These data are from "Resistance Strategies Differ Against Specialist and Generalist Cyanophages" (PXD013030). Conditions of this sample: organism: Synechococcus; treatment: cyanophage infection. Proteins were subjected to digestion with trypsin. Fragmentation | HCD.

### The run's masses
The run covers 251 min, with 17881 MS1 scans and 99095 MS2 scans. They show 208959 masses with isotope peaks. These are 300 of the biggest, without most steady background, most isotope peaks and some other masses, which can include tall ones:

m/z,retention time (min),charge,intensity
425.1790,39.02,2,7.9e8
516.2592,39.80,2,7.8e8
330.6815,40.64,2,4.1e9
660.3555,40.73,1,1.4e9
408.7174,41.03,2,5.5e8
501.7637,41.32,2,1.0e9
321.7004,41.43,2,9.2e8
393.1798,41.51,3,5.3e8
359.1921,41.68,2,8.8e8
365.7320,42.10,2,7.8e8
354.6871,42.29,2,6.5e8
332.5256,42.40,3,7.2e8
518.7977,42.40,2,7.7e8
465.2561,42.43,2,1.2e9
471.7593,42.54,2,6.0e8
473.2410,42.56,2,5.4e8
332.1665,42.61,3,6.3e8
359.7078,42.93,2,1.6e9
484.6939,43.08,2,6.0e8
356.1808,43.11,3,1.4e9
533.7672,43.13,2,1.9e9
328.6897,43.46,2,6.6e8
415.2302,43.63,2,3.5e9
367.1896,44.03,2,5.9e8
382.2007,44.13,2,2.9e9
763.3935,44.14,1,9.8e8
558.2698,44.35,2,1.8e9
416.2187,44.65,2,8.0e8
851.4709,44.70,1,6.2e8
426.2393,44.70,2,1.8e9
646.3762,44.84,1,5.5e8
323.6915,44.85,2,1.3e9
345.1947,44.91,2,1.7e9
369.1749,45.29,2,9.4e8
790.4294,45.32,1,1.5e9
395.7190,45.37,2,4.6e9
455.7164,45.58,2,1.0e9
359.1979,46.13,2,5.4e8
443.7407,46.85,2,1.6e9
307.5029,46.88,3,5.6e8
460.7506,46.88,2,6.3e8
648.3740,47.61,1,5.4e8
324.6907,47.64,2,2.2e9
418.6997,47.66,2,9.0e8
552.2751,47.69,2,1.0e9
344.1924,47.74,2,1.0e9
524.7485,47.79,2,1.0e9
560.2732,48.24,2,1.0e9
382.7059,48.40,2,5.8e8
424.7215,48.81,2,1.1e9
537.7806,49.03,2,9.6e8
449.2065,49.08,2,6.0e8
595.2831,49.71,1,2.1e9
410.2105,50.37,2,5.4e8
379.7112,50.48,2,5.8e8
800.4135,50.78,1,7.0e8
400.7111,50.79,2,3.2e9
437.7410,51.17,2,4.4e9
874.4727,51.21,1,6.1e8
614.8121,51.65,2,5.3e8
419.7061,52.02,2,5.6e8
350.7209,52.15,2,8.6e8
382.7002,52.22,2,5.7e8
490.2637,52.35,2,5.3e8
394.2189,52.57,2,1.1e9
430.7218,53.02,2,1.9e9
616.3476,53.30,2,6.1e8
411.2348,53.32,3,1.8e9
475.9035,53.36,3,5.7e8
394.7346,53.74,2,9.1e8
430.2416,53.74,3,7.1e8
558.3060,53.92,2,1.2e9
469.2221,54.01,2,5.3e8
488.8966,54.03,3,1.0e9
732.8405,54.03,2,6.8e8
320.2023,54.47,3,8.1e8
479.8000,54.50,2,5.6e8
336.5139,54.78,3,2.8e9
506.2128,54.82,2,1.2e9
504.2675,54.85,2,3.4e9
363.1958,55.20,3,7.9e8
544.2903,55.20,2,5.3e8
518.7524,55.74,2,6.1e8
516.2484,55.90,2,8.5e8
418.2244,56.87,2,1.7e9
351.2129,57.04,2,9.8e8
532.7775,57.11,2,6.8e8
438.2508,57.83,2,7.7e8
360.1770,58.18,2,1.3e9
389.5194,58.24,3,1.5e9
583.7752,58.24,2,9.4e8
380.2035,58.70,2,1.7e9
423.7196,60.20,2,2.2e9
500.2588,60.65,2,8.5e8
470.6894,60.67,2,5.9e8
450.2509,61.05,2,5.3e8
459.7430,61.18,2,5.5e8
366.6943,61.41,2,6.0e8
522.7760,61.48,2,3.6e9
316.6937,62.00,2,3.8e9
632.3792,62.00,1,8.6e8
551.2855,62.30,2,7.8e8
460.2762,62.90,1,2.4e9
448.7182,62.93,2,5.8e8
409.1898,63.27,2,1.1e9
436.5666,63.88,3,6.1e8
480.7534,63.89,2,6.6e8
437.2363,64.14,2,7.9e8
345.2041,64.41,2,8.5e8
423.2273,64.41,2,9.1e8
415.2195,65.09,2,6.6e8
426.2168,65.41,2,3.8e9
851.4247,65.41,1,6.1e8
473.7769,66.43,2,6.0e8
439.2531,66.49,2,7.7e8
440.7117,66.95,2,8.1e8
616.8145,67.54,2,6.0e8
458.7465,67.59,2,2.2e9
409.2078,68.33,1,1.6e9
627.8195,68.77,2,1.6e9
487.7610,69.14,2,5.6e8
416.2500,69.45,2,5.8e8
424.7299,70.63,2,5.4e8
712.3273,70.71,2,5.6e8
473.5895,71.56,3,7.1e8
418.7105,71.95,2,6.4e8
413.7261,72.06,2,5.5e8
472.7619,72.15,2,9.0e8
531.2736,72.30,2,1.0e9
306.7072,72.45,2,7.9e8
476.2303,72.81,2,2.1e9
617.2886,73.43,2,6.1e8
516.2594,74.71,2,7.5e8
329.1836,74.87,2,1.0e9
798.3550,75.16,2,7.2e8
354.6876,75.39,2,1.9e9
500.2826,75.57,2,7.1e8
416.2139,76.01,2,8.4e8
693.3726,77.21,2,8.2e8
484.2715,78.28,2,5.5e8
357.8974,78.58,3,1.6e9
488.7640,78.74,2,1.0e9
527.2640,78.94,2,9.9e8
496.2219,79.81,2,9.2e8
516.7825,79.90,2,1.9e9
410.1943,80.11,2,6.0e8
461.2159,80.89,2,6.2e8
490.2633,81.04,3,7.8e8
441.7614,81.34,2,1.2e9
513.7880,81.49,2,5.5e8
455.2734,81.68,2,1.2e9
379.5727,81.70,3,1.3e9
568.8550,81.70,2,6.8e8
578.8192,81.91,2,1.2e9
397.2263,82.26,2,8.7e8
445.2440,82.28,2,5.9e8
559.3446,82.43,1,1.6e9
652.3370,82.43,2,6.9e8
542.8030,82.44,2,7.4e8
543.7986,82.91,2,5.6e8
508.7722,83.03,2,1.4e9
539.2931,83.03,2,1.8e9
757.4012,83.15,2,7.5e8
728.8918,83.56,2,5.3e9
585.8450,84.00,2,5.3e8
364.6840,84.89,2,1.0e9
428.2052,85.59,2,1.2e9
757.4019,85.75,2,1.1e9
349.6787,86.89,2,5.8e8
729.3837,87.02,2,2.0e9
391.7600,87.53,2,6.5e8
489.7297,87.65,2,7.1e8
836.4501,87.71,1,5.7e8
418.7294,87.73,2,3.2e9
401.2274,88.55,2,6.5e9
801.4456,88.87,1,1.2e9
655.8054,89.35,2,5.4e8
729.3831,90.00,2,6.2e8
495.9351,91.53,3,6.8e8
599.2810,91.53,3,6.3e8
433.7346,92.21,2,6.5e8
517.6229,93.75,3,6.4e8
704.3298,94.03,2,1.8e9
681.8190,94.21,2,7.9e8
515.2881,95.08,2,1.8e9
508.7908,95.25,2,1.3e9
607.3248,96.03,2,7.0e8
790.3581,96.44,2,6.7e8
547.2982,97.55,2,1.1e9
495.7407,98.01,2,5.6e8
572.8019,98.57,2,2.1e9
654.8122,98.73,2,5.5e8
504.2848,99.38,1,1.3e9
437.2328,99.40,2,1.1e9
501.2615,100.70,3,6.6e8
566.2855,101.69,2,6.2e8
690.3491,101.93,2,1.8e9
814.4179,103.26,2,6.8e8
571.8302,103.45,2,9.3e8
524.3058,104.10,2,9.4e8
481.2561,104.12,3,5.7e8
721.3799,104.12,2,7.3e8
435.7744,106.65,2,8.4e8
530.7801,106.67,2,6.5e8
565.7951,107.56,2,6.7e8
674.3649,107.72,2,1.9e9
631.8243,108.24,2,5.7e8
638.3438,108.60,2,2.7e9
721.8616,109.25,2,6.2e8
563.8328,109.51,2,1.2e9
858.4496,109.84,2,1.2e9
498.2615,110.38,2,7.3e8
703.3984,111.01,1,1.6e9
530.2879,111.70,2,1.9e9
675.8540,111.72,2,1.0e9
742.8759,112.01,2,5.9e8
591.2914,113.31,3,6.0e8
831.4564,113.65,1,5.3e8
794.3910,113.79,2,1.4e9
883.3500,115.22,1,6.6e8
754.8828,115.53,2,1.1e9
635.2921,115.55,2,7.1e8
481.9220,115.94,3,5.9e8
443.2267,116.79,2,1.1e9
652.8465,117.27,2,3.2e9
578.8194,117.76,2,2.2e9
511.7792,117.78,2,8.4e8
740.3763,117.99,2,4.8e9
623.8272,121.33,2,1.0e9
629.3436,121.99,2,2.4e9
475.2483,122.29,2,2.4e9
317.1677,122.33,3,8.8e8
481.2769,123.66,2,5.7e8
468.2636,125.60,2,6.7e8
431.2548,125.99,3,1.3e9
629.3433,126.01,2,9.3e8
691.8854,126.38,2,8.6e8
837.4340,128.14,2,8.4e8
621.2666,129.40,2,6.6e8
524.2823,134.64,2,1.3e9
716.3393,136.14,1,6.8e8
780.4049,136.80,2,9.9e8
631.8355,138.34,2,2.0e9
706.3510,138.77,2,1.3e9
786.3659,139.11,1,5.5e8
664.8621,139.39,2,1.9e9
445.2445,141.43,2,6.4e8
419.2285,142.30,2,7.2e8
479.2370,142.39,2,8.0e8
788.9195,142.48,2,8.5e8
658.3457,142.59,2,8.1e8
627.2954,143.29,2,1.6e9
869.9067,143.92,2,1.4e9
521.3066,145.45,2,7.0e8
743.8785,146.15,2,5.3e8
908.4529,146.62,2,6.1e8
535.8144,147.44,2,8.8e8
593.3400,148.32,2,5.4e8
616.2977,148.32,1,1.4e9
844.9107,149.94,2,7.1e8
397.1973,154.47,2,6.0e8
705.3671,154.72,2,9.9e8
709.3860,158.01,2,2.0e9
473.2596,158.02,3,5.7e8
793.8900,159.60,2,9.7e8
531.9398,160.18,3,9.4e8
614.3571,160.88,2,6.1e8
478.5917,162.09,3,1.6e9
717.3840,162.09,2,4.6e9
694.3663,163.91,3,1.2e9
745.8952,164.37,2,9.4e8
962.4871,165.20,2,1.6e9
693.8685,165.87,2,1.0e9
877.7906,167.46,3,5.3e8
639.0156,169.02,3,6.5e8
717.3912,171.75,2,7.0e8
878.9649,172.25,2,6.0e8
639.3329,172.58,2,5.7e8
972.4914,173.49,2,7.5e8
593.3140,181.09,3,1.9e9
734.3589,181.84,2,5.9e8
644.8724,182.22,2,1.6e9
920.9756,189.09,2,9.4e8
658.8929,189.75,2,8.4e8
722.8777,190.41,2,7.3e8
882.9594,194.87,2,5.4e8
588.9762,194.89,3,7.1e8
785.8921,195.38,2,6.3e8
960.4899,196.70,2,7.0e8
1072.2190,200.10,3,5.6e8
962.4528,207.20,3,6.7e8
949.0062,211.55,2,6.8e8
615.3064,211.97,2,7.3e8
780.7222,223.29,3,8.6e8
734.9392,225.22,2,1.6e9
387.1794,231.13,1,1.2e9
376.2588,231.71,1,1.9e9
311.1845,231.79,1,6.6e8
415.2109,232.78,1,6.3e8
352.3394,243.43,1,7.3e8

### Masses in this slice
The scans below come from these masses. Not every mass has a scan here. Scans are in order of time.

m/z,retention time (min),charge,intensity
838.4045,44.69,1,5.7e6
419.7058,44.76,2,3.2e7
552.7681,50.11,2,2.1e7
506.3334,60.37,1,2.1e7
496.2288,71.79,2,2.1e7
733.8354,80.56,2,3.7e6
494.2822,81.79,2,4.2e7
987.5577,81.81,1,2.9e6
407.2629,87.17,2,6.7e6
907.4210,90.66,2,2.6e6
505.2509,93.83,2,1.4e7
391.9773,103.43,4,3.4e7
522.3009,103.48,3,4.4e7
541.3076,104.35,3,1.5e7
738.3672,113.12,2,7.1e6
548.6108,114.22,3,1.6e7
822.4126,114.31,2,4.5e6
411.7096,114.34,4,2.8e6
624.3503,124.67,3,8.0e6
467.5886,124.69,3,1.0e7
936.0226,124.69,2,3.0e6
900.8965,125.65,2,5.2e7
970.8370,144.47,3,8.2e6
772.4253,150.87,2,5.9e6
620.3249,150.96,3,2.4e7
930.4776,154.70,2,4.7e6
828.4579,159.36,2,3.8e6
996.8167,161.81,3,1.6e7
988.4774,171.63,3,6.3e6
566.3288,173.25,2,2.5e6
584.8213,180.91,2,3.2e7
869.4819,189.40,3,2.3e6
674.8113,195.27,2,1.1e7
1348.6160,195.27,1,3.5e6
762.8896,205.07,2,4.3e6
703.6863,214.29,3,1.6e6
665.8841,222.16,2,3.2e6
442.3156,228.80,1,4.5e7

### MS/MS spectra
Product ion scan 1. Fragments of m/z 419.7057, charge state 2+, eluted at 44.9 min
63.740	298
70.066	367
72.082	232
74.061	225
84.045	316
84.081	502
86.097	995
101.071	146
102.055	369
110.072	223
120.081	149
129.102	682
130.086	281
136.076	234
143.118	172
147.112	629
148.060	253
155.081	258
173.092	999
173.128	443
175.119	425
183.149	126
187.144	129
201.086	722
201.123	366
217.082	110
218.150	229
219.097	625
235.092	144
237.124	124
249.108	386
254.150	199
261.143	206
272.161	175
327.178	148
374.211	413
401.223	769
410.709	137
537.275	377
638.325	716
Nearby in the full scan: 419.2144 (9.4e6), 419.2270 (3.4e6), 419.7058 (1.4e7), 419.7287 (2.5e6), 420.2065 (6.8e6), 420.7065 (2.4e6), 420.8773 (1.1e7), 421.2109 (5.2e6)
Sequence: AETYAQR (0.95)
Peak annotations:
- y1, 175.119
- y3, 374.211
- y4, 537.275
- y5, 638.325
- b2, 201.086
- a2, 173.092
- immonium T, 74.061
- immonium E-H2O, 84.045
- immonium Q, 101.071
- immonium E, 102.055
- immonium Y, 136.076

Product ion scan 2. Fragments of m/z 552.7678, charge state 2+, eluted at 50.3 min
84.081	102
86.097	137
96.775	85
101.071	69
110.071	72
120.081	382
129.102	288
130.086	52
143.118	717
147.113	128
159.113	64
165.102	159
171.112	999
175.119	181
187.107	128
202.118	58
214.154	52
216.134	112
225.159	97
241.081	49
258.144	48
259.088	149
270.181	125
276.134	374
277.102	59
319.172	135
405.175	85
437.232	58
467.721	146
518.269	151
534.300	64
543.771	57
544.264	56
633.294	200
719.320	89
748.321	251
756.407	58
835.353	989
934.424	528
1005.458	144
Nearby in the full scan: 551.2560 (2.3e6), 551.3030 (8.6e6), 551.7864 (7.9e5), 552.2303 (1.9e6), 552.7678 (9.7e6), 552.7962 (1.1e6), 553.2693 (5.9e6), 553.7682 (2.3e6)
Sequence: VAVSDN(deam)AQGSR (0.99)
Peak annotations:
- y1, 175.119
- y3, 319.172
- y5, 518.269
- y6, 633.294
- y7, 748.321
- y8, 835.353
- y9, 934.424
- y10, 1005.458
- b2, 171.112
- b3, 270.181
- a2, 143.118
- VS-CO internal, 159.113
- VS internal, 187.107
- AVS internal, 258.144
- immonium Q, 101.071

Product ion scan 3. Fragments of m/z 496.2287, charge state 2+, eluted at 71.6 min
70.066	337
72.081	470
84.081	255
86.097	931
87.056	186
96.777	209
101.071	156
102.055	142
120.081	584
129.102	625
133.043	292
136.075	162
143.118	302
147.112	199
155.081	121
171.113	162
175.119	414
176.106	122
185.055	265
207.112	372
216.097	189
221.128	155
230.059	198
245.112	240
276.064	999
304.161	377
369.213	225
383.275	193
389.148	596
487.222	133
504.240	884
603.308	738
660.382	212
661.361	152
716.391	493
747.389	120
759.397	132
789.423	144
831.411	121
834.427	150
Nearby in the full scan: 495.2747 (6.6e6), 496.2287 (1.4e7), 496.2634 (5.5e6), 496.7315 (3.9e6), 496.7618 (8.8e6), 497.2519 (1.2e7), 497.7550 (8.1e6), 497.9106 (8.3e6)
Sequence: C(cam)DLVAEER (0.99)
Peak annotations:
- y1, 175.119
- y2, 304.161
- y4, 504.240
- y5, 603.308
- y6, 716.391
- y7, 831.411
- b2, 276.064
- b3, 389.148
- a1, 133.043
- parent-H2O^2, 487.222
- VA-CO internal, 143.118
- VA internal, 171.113
- immonium V, 72.081
- immonium L/I, 86.097
- immonium E, 102.055

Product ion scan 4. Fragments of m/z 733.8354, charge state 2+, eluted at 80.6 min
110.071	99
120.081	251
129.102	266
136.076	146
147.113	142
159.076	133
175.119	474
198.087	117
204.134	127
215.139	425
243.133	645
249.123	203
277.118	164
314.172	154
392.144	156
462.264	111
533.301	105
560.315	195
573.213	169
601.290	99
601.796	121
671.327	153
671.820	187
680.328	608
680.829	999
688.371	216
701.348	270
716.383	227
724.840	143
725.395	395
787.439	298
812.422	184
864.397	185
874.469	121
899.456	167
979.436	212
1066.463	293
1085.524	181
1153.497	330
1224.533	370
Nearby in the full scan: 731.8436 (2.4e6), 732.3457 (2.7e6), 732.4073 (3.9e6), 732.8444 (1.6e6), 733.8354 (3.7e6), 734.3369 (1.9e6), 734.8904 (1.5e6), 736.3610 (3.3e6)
Sequence: LEASSDESDASSLR (0.99)
Peak annotations:
- y1, 175.119
- y4, 462.264
- y5, 533.301
- y8, 864.397
- y9, 979.436
- y10, 1066.463
- y11, 1153.497
- y12, 1224.533
- b2, 243.133
- b3, 314.172
- a2, 215.139
- parent-H2O^2, 724.840

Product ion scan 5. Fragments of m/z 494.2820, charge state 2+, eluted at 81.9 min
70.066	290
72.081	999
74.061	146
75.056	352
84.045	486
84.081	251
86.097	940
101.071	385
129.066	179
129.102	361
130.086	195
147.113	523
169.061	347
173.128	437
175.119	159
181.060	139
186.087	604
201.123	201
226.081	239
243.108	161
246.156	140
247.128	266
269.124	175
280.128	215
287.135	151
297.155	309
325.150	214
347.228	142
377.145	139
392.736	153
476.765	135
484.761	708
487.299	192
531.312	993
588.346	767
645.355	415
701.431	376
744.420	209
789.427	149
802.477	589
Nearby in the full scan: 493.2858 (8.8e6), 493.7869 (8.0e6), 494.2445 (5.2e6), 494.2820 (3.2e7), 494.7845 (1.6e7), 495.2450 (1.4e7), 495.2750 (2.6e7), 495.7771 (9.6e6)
Sequence: GQTLTQIAR (0.99)
Peak annotations:
- y1, 175.119
- y2, 246.156
- y4, 487.299
- y5, 588.346
- y6, 701.431
- y7, 802.477
- b2, 186.087
- b3, 287.135
- y7-H2O^2, 392.736
- b2-NH3, 169.061
- b3-H2O, 269.124
- immonium T, 74.061
- immonium Q-NH3, 84.045
- immonium L/I, 86.097
- immonium Q, 101.071

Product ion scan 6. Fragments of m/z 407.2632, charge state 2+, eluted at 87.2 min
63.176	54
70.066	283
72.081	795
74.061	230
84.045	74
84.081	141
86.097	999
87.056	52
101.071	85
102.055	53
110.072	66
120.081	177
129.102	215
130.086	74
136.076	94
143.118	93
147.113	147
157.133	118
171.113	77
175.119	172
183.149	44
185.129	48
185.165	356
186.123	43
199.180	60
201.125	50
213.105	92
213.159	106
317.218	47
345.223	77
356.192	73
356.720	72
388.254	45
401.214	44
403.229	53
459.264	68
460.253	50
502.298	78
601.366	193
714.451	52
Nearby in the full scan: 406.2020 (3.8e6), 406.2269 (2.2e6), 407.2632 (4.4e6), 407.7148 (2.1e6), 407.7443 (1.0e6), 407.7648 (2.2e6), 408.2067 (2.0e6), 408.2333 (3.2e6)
Sequence: VLNVAAVK (0.80); else anything else (0.20)
Peak annotations:
- y1, 147.113
- y3, 317.218
- y4, 388.254
- y6, 601.366
- y7, 714.451
- b2, 213.159
- y1-H2O, 129.102
- y1-NH3, 130.086
- a2, 185.165
- VA-CO internal, 143.118
- VA internal, 171.113
- NVAA internal, 356.192
- immonium V, 72.081
- immonium K-NH3, 84.081
- immonium L/I, 86.097
- immonium N, 87.056

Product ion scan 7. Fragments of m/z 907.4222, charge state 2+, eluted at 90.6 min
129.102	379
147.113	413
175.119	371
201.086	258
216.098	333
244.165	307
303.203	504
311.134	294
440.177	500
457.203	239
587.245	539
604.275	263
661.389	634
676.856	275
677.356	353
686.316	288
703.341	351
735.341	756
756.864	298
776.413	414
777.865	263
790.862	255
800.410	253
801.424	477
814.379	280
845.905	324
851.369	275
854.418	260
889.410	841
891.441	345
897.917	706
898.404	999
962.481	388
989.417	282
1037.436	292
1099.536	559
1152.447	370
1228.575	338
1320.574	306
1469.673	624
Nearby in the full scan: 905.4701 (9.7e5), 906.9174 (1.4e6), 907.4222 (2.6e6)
Sequence: SQQPQAAIEHEASTC(cam)R isolated at M+1 (0.35); else anything else (0.65)
Peak annotations:
- y1, 175.119
- y8, 989.417
- y13, 1469.673
- y13^2, 735.341
- b2, 216.098
- y14-NH3^2, 790.862
- parent-H2O^2, 897.917
- parent-NH3^2, 898.404

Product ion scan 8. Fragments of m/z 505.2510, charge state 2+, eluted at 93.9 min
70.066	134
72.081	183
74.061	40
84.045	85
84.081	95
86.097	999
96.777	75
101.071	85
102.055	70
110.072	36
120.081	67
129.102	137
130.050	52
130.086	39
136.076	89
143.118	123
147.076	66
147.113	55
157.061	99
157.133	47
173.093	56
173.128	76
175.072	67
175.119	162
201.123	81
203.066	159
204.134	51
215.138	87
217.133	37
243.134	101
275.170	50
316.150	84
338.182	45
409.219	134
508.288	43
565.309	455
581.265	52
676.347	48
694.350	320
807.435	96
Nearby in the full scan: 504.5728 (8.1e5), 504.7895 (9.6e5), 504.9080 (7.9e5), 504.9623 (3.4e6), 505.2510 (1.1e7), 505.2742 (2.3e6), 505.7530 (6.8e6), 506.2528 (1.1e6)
Sequence: SDLEGVAYR (0.99)
Peak annotations:
- y1, 175.119
- y2, 338.182
- y3, 409.219
- y4, 508.288
- y5, 565.309
- y6, 694.350
- y7, 807.435
- b2, 203.066
- b3, 316.150
- y6-H2O, 676.347
- a2, 175.072
- LE-CO internal, 215.138
- LE internal, 243.134
- immonium V, 72.081
- immonium E-H2O, 84.045
- immonium L/I, 86.097
- immonium E, 102.055
- immonium Y, 136.076

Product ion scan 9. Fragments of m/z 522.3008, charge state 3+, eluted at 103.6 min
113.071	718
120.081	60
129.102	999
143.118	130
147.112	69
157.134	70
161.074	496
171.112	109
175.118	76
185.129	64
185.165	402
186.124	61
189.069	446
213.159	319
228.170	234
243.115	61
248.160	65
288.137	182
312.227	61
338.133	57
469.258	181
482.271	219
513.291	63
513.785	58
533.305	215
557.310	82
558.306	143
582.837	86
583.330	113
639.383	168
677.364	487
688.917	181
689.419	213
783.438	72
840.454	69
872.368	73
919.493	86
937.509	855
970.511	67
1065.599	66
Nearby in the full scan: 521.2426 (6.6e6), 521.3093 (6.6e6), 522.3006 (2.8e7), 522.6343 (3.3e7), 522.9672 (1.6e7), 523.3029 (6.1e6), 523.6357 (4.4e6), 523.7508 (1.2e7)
Sequence: GMVLVKPGSITPHTK (0.99)
Peak annotations:
- y1, 147.112
- y2, 248.160
- y4, 482.271
- y7, 783.438
- y8, 840.454
- y9, 937.509
- y9^2, 469.258
- y10, 1065.599
- y10^2, 533.305
- y11^2, 582.837
- y12^2, 639.383
- y13^2, 688.917
- b2, 189.069
- b3, 288.137
- y1-H2O, 129.102
- y9-H2O, 919.493
- a2, 161.074
- VL-CO internal, 185.165
- VL internal, 213.159
- VK internal, 228.170
- VLV internal, 312.227
- y13^2 13C, 689.419

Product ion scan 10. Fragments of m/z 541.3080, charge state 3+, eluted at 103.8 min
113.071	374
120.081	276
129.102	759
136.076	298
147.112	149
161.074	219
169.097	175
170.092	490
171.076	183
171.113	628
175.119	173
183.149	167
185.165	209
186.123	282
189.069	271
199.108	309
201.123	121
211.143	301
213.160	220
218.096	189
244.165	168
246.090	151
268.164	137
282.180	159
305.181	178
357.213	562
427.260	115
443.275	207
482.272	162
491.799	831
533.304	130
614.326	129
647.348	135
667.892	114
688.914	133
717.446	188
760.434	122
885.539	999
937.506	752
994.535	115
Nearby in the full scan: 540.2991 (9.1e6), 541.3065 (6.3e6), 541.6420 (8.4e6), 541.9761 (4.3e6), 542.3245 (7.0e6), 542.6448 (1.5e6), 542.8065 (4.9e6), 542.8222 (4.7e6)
Sequence: no confident match

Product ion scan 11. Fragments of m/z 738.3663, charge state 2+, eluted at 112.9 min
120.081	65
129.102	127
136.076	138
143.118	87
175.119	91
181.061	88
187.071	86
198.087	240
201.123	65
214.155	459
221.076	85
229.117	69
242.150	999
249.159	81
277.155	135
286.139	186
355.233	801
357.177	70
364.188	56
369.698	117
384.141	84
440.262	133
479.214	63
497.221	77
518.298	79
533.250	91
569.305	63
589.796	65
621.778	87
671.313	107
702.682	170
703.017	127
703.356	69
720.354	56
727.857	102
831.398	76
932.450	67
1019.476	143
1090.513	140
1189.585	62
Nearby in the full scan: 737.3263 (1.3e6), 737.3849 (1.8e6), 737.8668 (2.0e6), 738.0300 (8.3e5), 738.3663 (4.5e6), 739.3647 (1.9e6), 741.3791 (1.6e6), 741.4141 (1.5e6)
Sequence: GEVVASTFDEPPAR isolated at M+1 (0.99)
Peak annotations:
- y1, 175.119
- y4, 440.262
- y5, 569.305
- y7, 831.398
- y8, 932.450
- y9, 1019.476
- y10, 1090.513
- y11, 1189.585
- b2, 187.071
- b3, 286.139
- immonium F, 120.081

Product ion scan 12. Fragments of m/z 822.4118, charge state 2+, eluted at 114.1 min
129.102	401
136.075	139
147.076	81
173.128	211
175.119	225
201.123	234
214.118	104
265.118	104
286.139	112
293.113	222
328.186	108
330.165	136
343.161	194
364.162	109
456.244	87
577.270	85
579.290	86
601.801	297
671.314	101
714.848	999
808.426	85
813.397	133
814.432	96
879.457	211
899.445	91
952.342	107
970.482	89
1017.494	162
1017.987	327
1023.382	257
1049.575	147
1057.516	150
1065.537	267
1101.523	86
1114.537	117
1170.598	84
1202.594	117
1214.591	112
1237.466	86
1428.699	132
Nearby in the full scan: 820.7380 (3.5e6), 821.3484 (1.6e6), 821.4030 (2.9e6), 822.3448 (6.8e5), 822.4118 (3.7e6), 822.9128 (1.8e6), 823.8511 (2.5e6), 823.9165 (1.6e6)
Sequence: SKPEHWAEIYVER (0.99)
Peak annotations:
- y1, 175.119
- y6, 808.426
- y7, 879.457
- y8, 1065.537
- y9, 1202.594
- y9^2, 601.801
- y11, 1428.699
- y11^2, 714.848
- b5, 579.290
- PEH internal, 364.162
- immonium Y, 136.075

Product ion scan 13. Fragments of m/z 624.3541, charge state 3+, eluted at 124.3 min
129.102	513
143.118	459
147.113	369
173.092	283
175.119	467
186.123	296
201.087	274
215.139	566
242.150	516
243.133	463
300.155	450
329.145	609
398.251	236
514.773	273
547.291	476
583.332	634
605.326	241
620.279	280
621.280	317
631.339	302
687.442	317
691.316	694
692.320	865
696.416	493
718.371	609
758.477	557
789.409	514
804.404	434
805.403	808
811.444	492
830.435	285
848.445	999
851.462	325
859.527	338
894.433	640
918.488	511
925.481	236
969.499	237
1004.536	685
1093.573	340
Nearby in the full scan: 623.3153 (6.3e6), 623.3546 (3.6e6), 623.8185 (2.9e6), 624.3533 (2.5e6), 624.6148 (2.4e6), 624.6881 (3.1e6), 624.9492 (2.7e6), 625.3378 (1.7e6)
Sequence: RLQQGIDNSTANSILIK (0.90)
Peak annotations:
- y1, 147.113
- y6, 687.442
- y7, 758.477
- y8, 859.527
- b3, 398.251
- b5, 583.332
- b6, 696.416
- b7, 811.444
- b8, 925.481
- y1-H2O, 129.102
Likely interfering peptide: AEQLLAC(cam)GLDR/2 at m/z 623.32, with y1 175.119, b2 201.087, b3 329.145, y5 620.279, y6 691.316, y7 804.404

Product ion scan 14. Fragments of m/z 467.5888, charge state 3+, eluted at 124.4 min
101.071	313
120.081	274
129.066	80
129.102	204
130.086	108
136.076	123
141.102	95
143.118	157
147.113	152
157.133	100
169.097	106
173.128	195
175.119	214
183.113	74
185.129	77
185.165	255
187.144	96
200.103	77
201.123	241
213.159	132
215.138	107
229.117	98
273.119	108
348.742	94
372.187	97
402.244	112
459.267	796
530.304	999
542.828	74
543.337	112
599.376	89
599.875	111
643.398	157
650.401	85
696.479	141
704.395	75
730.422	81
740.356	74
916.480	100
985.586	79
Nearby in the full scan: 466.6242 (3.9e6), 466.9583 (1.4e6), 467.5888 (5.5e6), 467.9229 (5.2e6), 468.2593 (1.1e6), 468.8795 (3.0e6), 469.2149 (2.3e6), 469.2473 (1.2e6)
Sequence: SIHFC(cam)LLQVQR (0.75); else anything else (0.25)
Peak annotations:
- y1, 175.119
- y3, 402.244
- y4, 530.304
- b2, 201.123
- b2-H2O, 183.113
- b6-H2O, 740.356
- a2, 173.128
- immonium Q, 101.071
- immonium F, 120.081

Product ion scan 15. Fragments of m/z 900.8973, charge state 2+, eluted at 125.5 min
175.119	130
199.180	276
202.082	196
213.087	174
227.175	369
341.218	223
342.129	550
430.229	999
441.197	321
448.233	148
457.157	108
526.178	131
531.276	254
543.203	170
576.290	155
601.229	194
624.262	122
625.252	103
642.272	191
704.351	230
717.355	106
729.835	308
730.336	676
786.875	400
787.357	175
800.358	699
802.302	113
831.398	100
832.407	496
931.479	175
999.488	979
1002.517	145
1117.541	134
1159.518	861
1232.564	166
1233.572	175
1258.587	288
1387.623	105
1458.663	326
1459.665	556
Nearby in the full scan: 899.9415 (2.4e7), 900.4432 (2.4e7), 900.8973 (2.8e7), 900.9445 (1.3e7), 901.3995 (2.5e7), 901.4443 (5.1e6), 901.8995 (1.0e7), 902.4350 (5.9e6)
Sequence: SNPDEVC(cam)PANWTPGEK (0.99)
Peak annotations:
- y4, 430.229
- y5, 531.276
- y6, 717.355
- y7, 831.398
- y9, 999.488
- y10, 1159.518
- y11, 1258.587
- y12, 1387.623
- y14^2, 800.358
- b2, 202.082
- b5, 543.203
- b6, 642.272
- b7, 802.302
- b5-NH3, 526.178
- b6-H2O, 624.262
- PD internal, 213.087
- PDE internal, 342.129
- PDEV internal, 441.197
- PDEVC(cam) internal, 601.229

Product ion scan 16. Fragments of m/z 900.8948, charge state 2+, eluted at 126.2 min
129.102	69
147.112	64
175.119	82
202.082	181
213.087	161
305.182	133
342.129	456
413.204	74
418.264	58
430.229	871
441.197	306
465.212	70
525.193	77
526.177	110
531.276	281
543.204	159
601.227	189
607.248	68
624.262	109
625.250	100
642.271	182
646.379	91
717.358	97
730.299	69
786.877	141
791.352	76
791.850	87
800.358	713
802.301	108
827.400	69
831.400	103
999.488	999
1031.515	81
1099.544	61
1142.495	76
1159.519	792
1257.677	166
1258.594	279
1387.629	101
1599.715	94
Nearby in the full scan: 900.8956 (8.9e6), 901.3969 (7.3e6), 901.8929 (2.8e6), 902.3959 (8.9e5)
Same precursor as scan 15. The peaks in common include that scan's y5, y6, y7, y9, y10, y11, y12 and y14^2.
Sequence: SNPDEVC(cam)PANWTPGEK (0.99)
Peak annotations:
- y1, 147.112
- y4, 430.229
- y5, 531.276
- y6, 717.358
- y7, 831.400
- y9, 999.488
- y10, 1159.519
- y11, 1258.594
- y12, 1387.629
- y14, 1599.715
- y14^2, 800.358
- b2, 202.082
- b5, 543.204
- b6, 642.271
- b7, 802.301
- y1-H2O, 129.102
- y4-NH3, 413.204
- y10-NH3, 1142.495
- y14-H2O^2, 791.352
- y14-NH3^2, 791.850
- b5-H2O, 525.193
- b5-NH3, 526.177
- b6-H2O, 624.262
- b6-NH3, 625.250
- PD internal, 213.087
- PDE internal, 342.129
- PDEV internal, 441.197
- PDEVC(cam) internal, 601.227

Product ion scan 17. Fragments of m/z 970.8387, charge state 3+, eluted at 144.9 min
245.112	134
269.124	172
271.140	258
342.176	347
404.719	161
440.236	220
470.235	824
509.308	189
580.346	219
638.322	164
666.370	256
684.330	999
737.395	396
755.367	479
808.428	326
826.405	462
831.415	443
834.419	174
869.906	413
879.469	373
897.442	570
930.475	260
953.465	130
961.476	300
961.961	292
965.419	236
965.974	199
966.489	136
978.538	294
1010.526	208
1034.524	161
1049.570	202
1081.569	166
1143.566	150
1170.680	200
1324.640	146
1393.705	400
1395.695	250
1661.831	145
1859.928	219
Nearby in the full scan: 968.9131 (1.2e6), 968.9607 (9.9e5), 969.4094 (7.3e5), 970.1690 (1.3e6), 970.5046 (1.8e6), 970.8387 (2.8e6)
Sequence: unidentified

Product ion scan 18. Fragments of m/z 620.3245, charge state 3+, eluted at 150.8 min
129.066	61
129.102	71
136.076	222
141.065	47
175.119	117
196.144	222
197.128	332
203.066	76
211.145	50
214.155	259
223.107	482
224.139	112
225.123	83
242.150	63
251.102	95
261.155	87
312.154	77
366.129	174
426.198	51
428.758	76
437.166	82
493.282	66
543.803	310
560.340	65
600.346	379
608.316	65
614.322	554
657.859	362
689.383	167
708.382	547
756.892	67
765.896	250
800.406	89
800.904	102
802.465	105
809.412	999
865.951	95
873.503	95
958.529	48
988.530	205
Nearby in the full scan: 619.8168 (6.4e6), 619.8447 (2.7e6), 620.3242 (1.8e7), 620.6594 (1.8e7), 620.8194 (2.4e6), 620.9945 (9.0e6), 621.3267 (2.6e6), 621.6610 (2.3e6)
Sequence: QLSDTDITEQINGLRR (0.99)
Peak annotations:
- y1, 175.119
- y7^2, 428.758
- y8^2, 493.282
- y9^2, 543.803
- y10^2, 600.346
- y11^2, 657.859
- y12^2, 708.382
- y13^2, 765.896
- y14^2, 809.412
- y15^2, 865.951
- b2, 242.150
- y13-H2O^2, 756.892
- y14-H2O^2, 800.406
- y14-NH3^2, 800.904
- b2-H2O, 224.139
- b2-NH3, 225.123
- b3-NH3, 312.154
- b4-H2O, 426.198
- a2, 214.155
- parent-H2O^3, 614.322
- SD internal, 203.066

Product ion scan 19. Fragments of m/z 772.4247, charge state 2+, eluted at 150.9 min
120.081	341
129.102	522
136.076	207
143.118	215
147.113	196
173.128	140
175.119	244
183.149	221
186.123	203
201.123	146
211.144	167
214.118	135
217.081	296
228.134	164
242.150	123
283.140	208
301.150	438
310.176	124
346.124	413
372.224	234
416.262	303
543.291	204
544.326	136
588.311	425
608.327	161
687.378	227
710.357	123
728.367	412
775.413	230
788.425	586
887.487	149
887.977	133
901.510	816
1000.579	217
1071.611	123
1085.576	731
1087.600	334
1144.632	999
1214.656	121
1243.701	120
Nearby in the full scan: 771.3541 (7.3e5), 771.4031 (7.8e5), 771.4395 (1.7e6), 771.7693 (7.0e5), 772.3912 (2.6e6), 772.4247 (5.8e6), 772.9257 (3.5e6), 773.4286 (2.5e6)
Sequence: VSNVGSVLTVGDGIAR (0.99)
Peak annotations:
- y1, 175.119
- y4, 416.262
- y6, 588.311
- y7, 687.378
- y8, 788.425
- y9, 901.510
- y10, 1000.579
- y11, 1087.600
- y12, 1144.632
- y13, 1243.701
- b3, 301.150
- b3-H2O, 283.140
- TV-CO internal, 173.128
- NV-CO internal, 186.123
- TV internal, 201.123
- NV internal, 214.118
- GIA internal, 242.150

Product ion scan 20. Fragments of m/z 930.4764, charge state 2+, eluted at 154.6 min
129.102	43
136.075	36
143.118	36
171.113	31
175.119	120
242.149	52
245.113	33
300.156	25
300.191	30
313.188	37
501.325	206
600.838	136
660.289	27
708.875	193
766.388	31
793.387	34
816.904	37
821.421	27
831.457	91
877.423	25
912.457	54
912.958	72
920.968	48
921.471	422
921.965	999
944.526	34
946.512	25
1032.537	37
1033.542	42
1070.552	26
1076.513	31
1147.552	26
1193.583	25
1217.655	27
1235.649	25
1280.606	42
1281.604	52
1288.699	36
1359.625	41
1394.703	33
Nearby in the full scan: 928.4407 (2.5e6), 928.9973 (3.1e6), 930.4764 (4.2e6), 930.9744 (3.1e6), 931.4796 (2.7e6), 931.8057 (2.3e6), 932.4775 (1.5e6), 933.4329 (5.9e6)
Relative to scan 18, this peptide measures about 0.99 Da heavier. Shared peaks include that scan's b2 and y1. Shifted by that mass, divided by the ion's charge: scan 18's y10^2 to 600.838, y12^2 to 708.875, y13^2 to 766.388.
Sequence: QLSDTDITEQIN(deam)GLRR (0.75); else anything else (0.25)
Peak annotations:
- y1, 175.119
- y4, 501.325
- y10^2, 600.838
- y12^2, 708.875
- y13^2, 766.388
- b2, 242.149
- b6, 660.289
- b12, 1359.625
- y9-NH3, 1070.552
- parent-H2O^2, 921.471
- parent-NH3^2, 921.965
- GL-CO internal, 143.118
- GL internal, 171.113

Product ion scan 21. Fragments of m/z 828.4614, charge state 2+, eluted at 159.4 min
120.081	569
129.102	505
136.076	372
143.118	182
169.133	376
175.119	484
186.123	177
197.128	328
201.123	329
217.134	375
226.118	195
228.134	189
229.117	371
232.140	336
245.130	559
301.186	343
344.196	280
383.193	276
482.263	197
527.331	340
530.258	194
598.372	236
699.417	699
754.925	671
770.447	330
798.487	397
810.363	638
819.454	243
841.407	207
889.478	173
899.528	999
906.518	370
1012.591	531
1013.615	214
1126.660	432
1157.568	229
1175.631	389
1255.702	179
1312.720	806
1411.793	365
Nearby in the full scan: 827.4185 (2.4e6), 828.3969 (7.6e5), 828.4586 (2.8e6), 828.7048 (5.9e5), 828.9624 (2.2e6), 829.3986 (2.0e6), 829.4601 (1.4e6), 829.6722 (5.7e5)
Sequence: FPVGENLTVTAGPVVR (0.99)
Peak annotations:
- y1, 175.119
- y5, 527.331
- y6, 598.372
- y7, 699.417
- y8, 798.487
- y9, 899.528
- y11, 1126.660
- y12, 1255.702
- y13, 1312.720
- y14, 1411.793
- y15^2, 754.925
- b2, 245.130
- b3, 344.196
- b5, 530.258
- b8-NH3, 841.407
- a2, 217.134
- parent-H2O^2, 819.454
- PV-CO internal, 169.133
- PV internal, 197.128
- TV internal, 201.123
- AGP internal, 226.118
- NL internal, 228.134
- PVGE internal, 383.193
- immonium F, 120.081

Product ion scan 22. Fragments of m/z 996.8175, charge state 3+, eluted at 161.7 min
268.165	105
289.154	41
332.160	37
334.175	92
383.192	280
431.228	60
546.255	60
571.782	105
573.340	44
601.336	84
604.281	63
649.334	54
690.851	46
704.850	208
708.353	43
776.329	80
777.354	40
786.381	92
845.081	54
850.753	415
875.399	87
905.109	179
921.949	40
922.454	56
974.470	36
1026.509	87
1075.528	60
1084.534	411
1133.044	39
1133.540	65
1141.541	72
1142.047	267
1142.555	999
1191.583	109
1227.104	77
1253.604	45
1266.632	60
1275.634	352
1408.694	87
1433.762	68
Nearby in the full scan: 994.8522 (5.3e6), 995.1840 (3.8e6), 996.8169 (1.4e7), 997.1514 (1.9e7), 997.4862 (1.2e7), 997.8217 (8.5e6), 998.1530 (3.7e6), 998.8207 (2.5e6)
Sequence: unknown

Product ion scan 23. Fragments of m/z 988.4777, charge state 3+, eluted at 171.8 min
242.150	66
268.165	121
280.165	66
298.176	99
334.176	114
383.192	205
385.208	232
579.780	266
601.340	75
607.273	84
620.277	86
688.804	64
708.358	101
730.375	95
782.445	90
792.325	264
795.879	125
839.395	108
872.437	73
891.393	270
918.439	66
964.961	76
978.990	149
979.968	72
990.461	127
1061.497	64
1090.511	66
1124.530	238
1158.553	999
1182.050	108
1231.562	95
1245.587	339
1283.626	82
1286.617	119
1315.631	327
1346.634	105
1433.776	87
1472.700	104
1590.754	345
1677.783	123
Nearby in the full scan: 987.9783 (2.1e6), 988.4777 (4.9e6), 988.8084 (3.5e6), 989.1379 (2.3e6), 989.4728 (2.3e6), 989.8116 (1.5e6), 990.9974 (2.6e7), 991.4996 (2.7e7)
Sequence: GIYPAVDPLDSTSTM(ox)LQPAVVGDEH(ox)YR (0.35); else anything else (0.65)
Peak annotations:
- y4, 620.277
- y6, 792.325
- y7, 891.393
- y8, 990.461
- y9, 1061.497
- y10, 1158.553
- y10^2, 579.780
- y11, 1286.617
- y16^2, 918.439
- y20^2, 1124.530
- y21^2, 1182.050
- y22^2, 1231.562
- y24^2, 1315.631
- b3, 334.176
- b6, 601.340
- b16, 1677.783
- y24-CH4SO^2, 1283.626
- LQ internal, 242.150
- PAV internal, 268.165
- PAVD internal, 383.192

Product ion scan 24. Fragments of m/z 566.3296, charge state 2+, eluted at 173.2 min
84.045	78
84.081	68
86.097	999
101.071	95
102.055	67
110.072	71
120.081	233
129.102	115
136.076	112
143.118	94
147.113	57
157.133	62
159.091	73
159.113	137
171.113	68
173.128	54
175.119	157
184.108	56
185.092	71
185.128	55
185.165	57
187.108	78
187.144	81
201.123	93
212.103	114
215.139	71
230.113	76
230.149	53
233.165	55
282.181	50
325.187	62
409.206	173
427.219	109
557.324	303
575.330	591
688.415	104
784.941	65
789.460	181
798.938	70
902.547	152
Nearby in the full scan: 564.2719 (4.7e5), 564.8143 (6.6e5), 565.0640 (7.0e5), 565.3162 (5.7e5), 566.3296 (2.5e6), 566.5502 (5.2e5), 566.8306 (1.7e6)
Sequence: QTLTLPFVGR (0.99)
Peak annotations:
- y1, 175.119
- y5, 575.330
- y6, 688.415
- y7, 789.460
- y8, 902.547
- b2, 230.113
- b5, 557.324
- b2-H2O, 212.103
- b3-H2O, 325.187
- b4-NH3, 427.219
- a1, 101.071
- TL-CO internal, 187.144
- TL internal, 215.139
- immonium Q-NH3, 84.045
- immonium L/I, 86.097
- immonium F, 120.081

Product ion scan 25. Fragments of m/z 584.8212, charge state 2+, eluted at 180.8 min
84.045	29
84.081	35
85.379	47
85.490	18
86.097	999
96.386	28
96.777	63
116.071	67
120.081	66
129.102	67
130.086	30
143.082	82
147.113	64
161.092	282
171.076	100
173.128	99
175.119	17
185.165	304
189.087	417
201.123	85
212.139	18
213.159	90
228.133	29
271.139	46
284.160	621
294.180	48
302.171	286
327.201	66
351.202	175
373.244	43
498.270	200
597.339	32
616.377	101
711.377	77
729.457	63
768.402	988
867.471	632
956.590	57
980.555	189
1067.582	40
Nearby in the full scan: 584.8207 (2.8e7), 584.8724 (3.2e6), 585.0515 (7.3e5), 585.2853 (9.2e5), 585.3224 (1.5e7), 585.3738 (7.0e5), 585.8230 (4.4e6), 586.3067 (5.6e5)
Sequence: TSLVGNVFGFK (0.99)
Peak annotations:
- y1, 147.113
- y2, 294.180
- y3, 351.202
- y4, 498.270
- y5, 597.339
- y6, 711.377
- y7, 768.402
- y8, 867.471
- y9, 980.555
- y10, 1067.582
- b2, 189.087
- b3, 302.171
- y1-H2O, 129.102
- y1-NH3, 130.086
- b2-H2O, 171.076
- b3-H2O, 284.160
- a2, 161.092
- SL-CO internal, 173.128
- LV-CO internal, 185.165
- SL internal, 201.123
- LV internal, 213.159
- VGN internal, 271.139
- immonium K-NH3, 84.081
- immonium L/I, 86.097
- immonium F, 120.081

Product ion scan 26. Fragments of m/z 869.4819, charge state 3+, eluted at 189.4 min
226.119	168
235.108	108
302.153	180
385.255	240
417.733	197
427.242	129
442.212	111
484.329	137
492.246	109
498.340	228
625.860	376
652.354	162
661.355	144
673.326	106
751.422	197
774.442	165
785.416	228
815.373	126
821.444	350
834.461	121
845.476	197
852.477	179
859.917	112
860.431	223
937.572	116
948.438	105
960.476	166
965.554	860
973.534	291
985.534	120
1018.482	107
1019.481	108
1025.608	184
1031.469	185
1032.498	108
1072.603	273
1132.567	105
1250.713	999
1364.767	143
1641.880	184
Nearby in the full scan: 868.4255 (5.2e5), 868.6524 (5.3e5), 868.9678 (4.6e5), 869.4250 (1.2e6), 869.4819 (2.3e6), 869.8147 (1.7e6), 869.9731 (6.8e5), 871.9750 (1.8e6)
Sequence: (cam)-VRNPGAVTLPQGSSLVQAIDLAGGTK (0.35); else anything else (0.65)
Peak annotations:
- y7, 661.355
- y8, 774.442
- y9, 845.476
- y10, 973.534
- y11, 1072.603
- y17, 1641.880
- y17^2, 821.444
- b3, 427.242
- b6, 652.354
- b7, 751.422
- b8, 852.477
- b9, 965.554
- b8-H2O, 834.461
- b8-H2O^2, 417.733
- PQ internal, 226.119

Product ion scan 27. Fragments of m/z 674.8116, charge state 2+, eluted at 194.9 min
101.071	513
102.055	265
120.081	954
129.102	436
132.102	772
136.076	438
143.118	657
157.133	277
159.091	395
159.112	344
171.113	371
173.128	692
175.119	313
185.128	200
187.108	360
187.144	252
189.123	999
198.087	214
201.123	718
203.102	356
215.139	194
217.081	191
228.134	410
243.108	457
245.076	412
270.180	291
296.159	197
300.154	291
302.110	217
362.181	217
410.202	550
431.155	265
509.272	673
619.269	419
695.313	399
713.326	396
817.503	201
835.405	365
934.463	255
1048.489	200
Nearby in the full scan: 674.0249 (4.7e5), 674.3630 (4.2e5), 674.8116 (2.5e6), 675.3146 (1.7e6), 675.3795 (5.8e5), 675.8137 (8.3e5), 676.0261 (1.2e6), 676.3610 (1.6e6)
Sequence: AGNFGPSVWDEGL (0.80); else anything else (0.20)
Peak annotations:
- y1, 132.102
- y2, 189.123
- y5, 619.269
- b3, 243.108
- y2-H2O, 171.113
- y3-H2O, 300.154
- b8-NH3, 713.326
- a2, 101.071
- WDE internal, 431.155
- immonium E, 102.055
- immonium F, 120.081
- immonium W, 159.091

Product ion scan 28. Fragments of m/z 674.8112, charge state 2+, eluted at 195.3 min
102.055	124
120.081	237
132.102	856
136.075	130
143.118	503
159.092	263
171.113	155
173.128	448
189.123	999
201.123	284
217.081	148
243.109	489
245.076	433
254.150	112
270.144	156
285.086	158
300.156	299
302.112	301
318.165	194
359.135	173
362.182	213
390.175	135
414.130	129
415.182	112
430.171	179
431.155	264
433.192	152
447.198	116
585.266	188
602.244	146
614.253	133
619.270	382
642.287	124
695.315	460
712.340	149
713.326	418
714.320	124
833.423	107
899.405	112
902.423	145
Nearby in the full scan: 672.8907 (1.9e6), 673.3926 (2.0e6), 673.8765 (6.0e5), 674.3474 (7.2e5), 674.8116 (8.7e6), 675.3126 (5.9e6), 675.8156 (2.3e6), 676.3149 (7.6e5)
Sequence: AGNFGPSVWDEGL (0.99)
Peak annotations:
- y1, 132.102
- y2, 189.123
- y3, 318.165
- y4, 433.192
- y5, 619.270
- y8, 902.423
- b3, 243.109
- b4, 390.175
- b5, 447.198
- y2-H2O, 171.113
- y3-H2O, 300.156
- y4-H2O, 415.182
- b5-NH3, 430.171
- b7-NH3, 614.253
- b8-H2O, 712.340
- b8-NH3, 713.326
- b9-NH3, 899.405
- a4, 362.182
- DE-CO internal, 217.081
- DE internal, 245.076
- WD internal, 302.112
- WDE internal, 431.155
- PSVWD internal, 585.266
- immonium E, 102.055
- immonium F, 120.081
- immonium W, 159.092

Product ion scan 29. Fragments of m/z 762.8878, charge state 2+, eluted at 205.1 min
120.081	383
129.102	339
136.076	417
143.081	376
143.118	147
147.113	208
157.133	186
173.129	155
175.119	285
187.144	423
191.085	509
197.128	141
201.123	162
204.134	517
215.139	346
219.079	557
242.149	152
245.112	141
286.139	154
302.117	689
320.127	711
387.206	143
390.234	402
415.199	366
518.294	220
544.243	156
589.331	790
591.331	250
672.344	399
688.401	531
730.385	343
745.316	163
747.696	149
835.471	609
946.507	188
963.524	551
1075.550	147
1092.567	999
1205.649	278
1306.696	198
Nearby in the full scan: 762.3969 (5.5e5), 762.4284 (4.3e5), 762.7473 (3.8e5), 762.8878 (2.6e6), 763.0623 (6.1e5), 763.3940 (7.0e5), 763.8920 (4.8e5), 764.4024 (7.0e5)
Sequence: SMTIEQFVAQSVGK (0.99)
Peak annotations:
- y1, 147.113
- y2, 204.134
- y4, 390.234
- y5, 518.294
- y6, 589.331
- y7, 688.401
- y8, 835.471
- y9, 963.524
- y10, 1092.567
- y11, 1205.649
- y12, 1306.696
- b2, 219.079
- b3, 320.127
- y1-H2O, 129.102
- y9-NH3, 946.507
- y10-NH3, 1075.550
- b3-H2O, 302.117
- b4-H2O, 415.199
- b5-H2O, 544.243
- a2, 191.085
- TI-CO internal, 187.144
- TI-H2O internal, 197.128
- TI internal, 215.139
- immonium F, 120.081

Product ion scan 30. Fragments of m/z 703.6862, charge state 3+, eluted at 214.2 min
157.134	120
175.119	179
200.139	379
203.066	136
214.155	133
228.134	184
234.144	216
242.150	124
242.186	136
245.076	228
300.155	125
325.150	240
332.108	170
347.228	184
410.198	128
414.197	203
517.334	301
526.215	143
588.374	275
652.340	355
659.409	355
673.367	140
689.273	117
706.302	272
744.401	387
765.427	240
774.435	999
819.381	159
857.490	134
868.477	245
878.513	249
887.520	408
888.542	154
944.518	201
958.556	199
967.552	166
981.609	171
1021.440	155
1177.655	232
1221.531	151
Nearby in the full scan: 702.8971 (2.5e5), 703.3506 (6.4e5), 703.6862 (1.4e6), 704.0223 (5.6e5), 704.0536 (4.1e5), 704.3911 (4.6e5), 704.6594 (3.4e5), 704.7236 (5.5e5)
Sequence: QLADDYLSDEAIDAAGLLSK isolated at M+1 (0.99)
Peak annotations:
- y2, 234.144
- y3, 347.228
- y5, 517.334
- y6, 588.374
- y7, 659.409
- y8, 774.435
- y9, 887.520
- y10, 958.556
- b2, 242.150
- b6, 706.302
- b7, 819.381
- b9, 1021.440
- b11, 1221.531
- b5-NH3, 526.215
- b6-NH3, 689.273
- a2, 214.155
- SD internal, 203.066
- DE internal, 245.076
- LAD internal, 300.155
- SDE internal, 332.108

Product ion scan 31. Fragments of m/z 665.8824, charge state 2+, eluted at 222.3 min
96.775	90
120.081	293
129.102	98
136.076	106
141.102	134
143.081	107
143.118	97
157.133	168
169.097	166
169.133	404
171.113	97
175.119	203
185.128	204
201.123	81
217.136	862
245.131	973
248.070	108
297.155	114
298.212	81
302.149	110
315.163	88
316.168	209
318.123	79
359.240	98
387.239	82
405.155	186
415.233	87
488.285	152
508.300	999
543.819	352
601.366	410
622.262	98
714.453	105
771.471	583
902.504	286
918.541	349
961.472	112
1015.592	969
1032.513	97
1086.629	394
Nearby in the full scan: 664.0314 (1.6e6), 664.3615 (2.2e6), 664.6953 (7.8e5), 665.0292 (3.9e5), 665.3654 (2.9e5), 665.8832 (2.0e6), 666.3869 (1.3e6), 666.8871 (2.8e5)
Sequence: LMAPFGILEIAR (0.99)
Peak annotations:
- y1, 175.119
- y3, 359.240
- y4, 488.285
- y5, 601.366
- y6, 714.453
- y7, 771.471
- y8, 918.541
- y9, 1015.592
- y9^2, 508.300
- y10, 1086.629
- y10^2, 543.819
- b2, 245.131
- b3, 316.168
- a2, 217.136
- AP-CO internal, 141.102
- GI-CO internal, 143.118
- IA-CO internal, 157.133
- AP internal, 169.097
- GI internal, 171.113
- IA internal, 185.128
- PFG internal, 302.149
- PFGI internal, 415.233
- immonium F, 120.081

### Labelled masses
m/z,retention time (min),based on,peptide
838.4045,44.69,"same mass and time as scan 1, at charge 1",AETYAQR
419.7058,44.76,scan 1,AETYAQR
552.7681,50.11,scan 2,VAVSDN(deam)AQGSR
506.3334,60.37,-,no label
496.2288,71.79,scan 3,C(cam)DLVAEER
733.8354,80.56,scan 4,LEASSDESDASSLR
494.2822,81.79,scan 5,GQTLTQIAR
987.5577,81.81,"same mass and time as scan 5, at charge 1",GQTLTQIAR
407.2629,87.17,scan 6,VLNVAAVK (uncertain)
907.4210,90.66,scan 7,SQQPQAAIEHEASTC(cam)R isolated at M+1 (only a guess)
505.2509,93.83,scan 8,SDLEGVAYR
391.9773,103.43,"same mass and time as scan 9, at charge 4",GMVLVKPGSITPHTK
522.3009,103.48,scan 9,GMVLVKPGSITPHTK
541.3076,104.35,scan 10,no label
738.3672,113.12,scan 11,GEVVASTFDEPPAR isolated at M+1
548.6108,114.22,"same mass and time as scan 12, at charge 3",SKPEHWAEIYVER
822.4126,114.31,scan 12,SKPEHWAEIYVER
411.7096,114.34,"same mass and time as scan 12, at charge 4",SKPEHWAEIYVER
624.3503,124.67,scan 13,RLQQGIDNSTANSILIK
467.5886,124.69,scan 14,SIHFC(cam)LLQVQR (uncertain)
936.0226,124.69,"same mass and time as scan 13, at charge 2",RLQQGIDNSTANSILIK
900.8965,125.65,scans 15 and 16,SNPDEVC(cam)PANWTPGEK
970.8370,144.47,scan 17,no label
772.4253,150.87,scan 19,VSNVGSVLTVGDGIAR
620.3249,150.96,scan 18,QLSDTDITEQINGLRR
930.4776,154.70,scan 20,QLSDTDITEQIN(deam)GLRR (uncertain)
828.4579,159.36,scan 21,FPVGENLTVTAGPVVR
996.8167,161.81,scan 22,no label
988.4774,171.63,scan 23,GIYPAVDPLDSTSTM(ox)LQPAVVGDEH(ox)YR (only a guess)
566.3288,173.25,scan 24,QTLTLPFVGR
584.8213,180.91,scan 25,TSLVGNVFGFK
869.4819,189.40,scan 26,(cam)-VRNPGAVTLPQGSSLVQAIDLAGGTK (only a guess)
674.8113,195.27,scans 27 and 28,AGNFGPSVWDEGL
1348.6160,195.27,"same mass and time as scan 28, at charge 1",AGNFGPSVWDEGL
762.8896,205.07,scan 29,SMTIEQFVAQSVGK
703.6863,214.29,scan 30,QLADDYLSDEAIDAAGLLSK isolated at M+1
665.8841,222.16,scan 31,LMAPFGILEIAR
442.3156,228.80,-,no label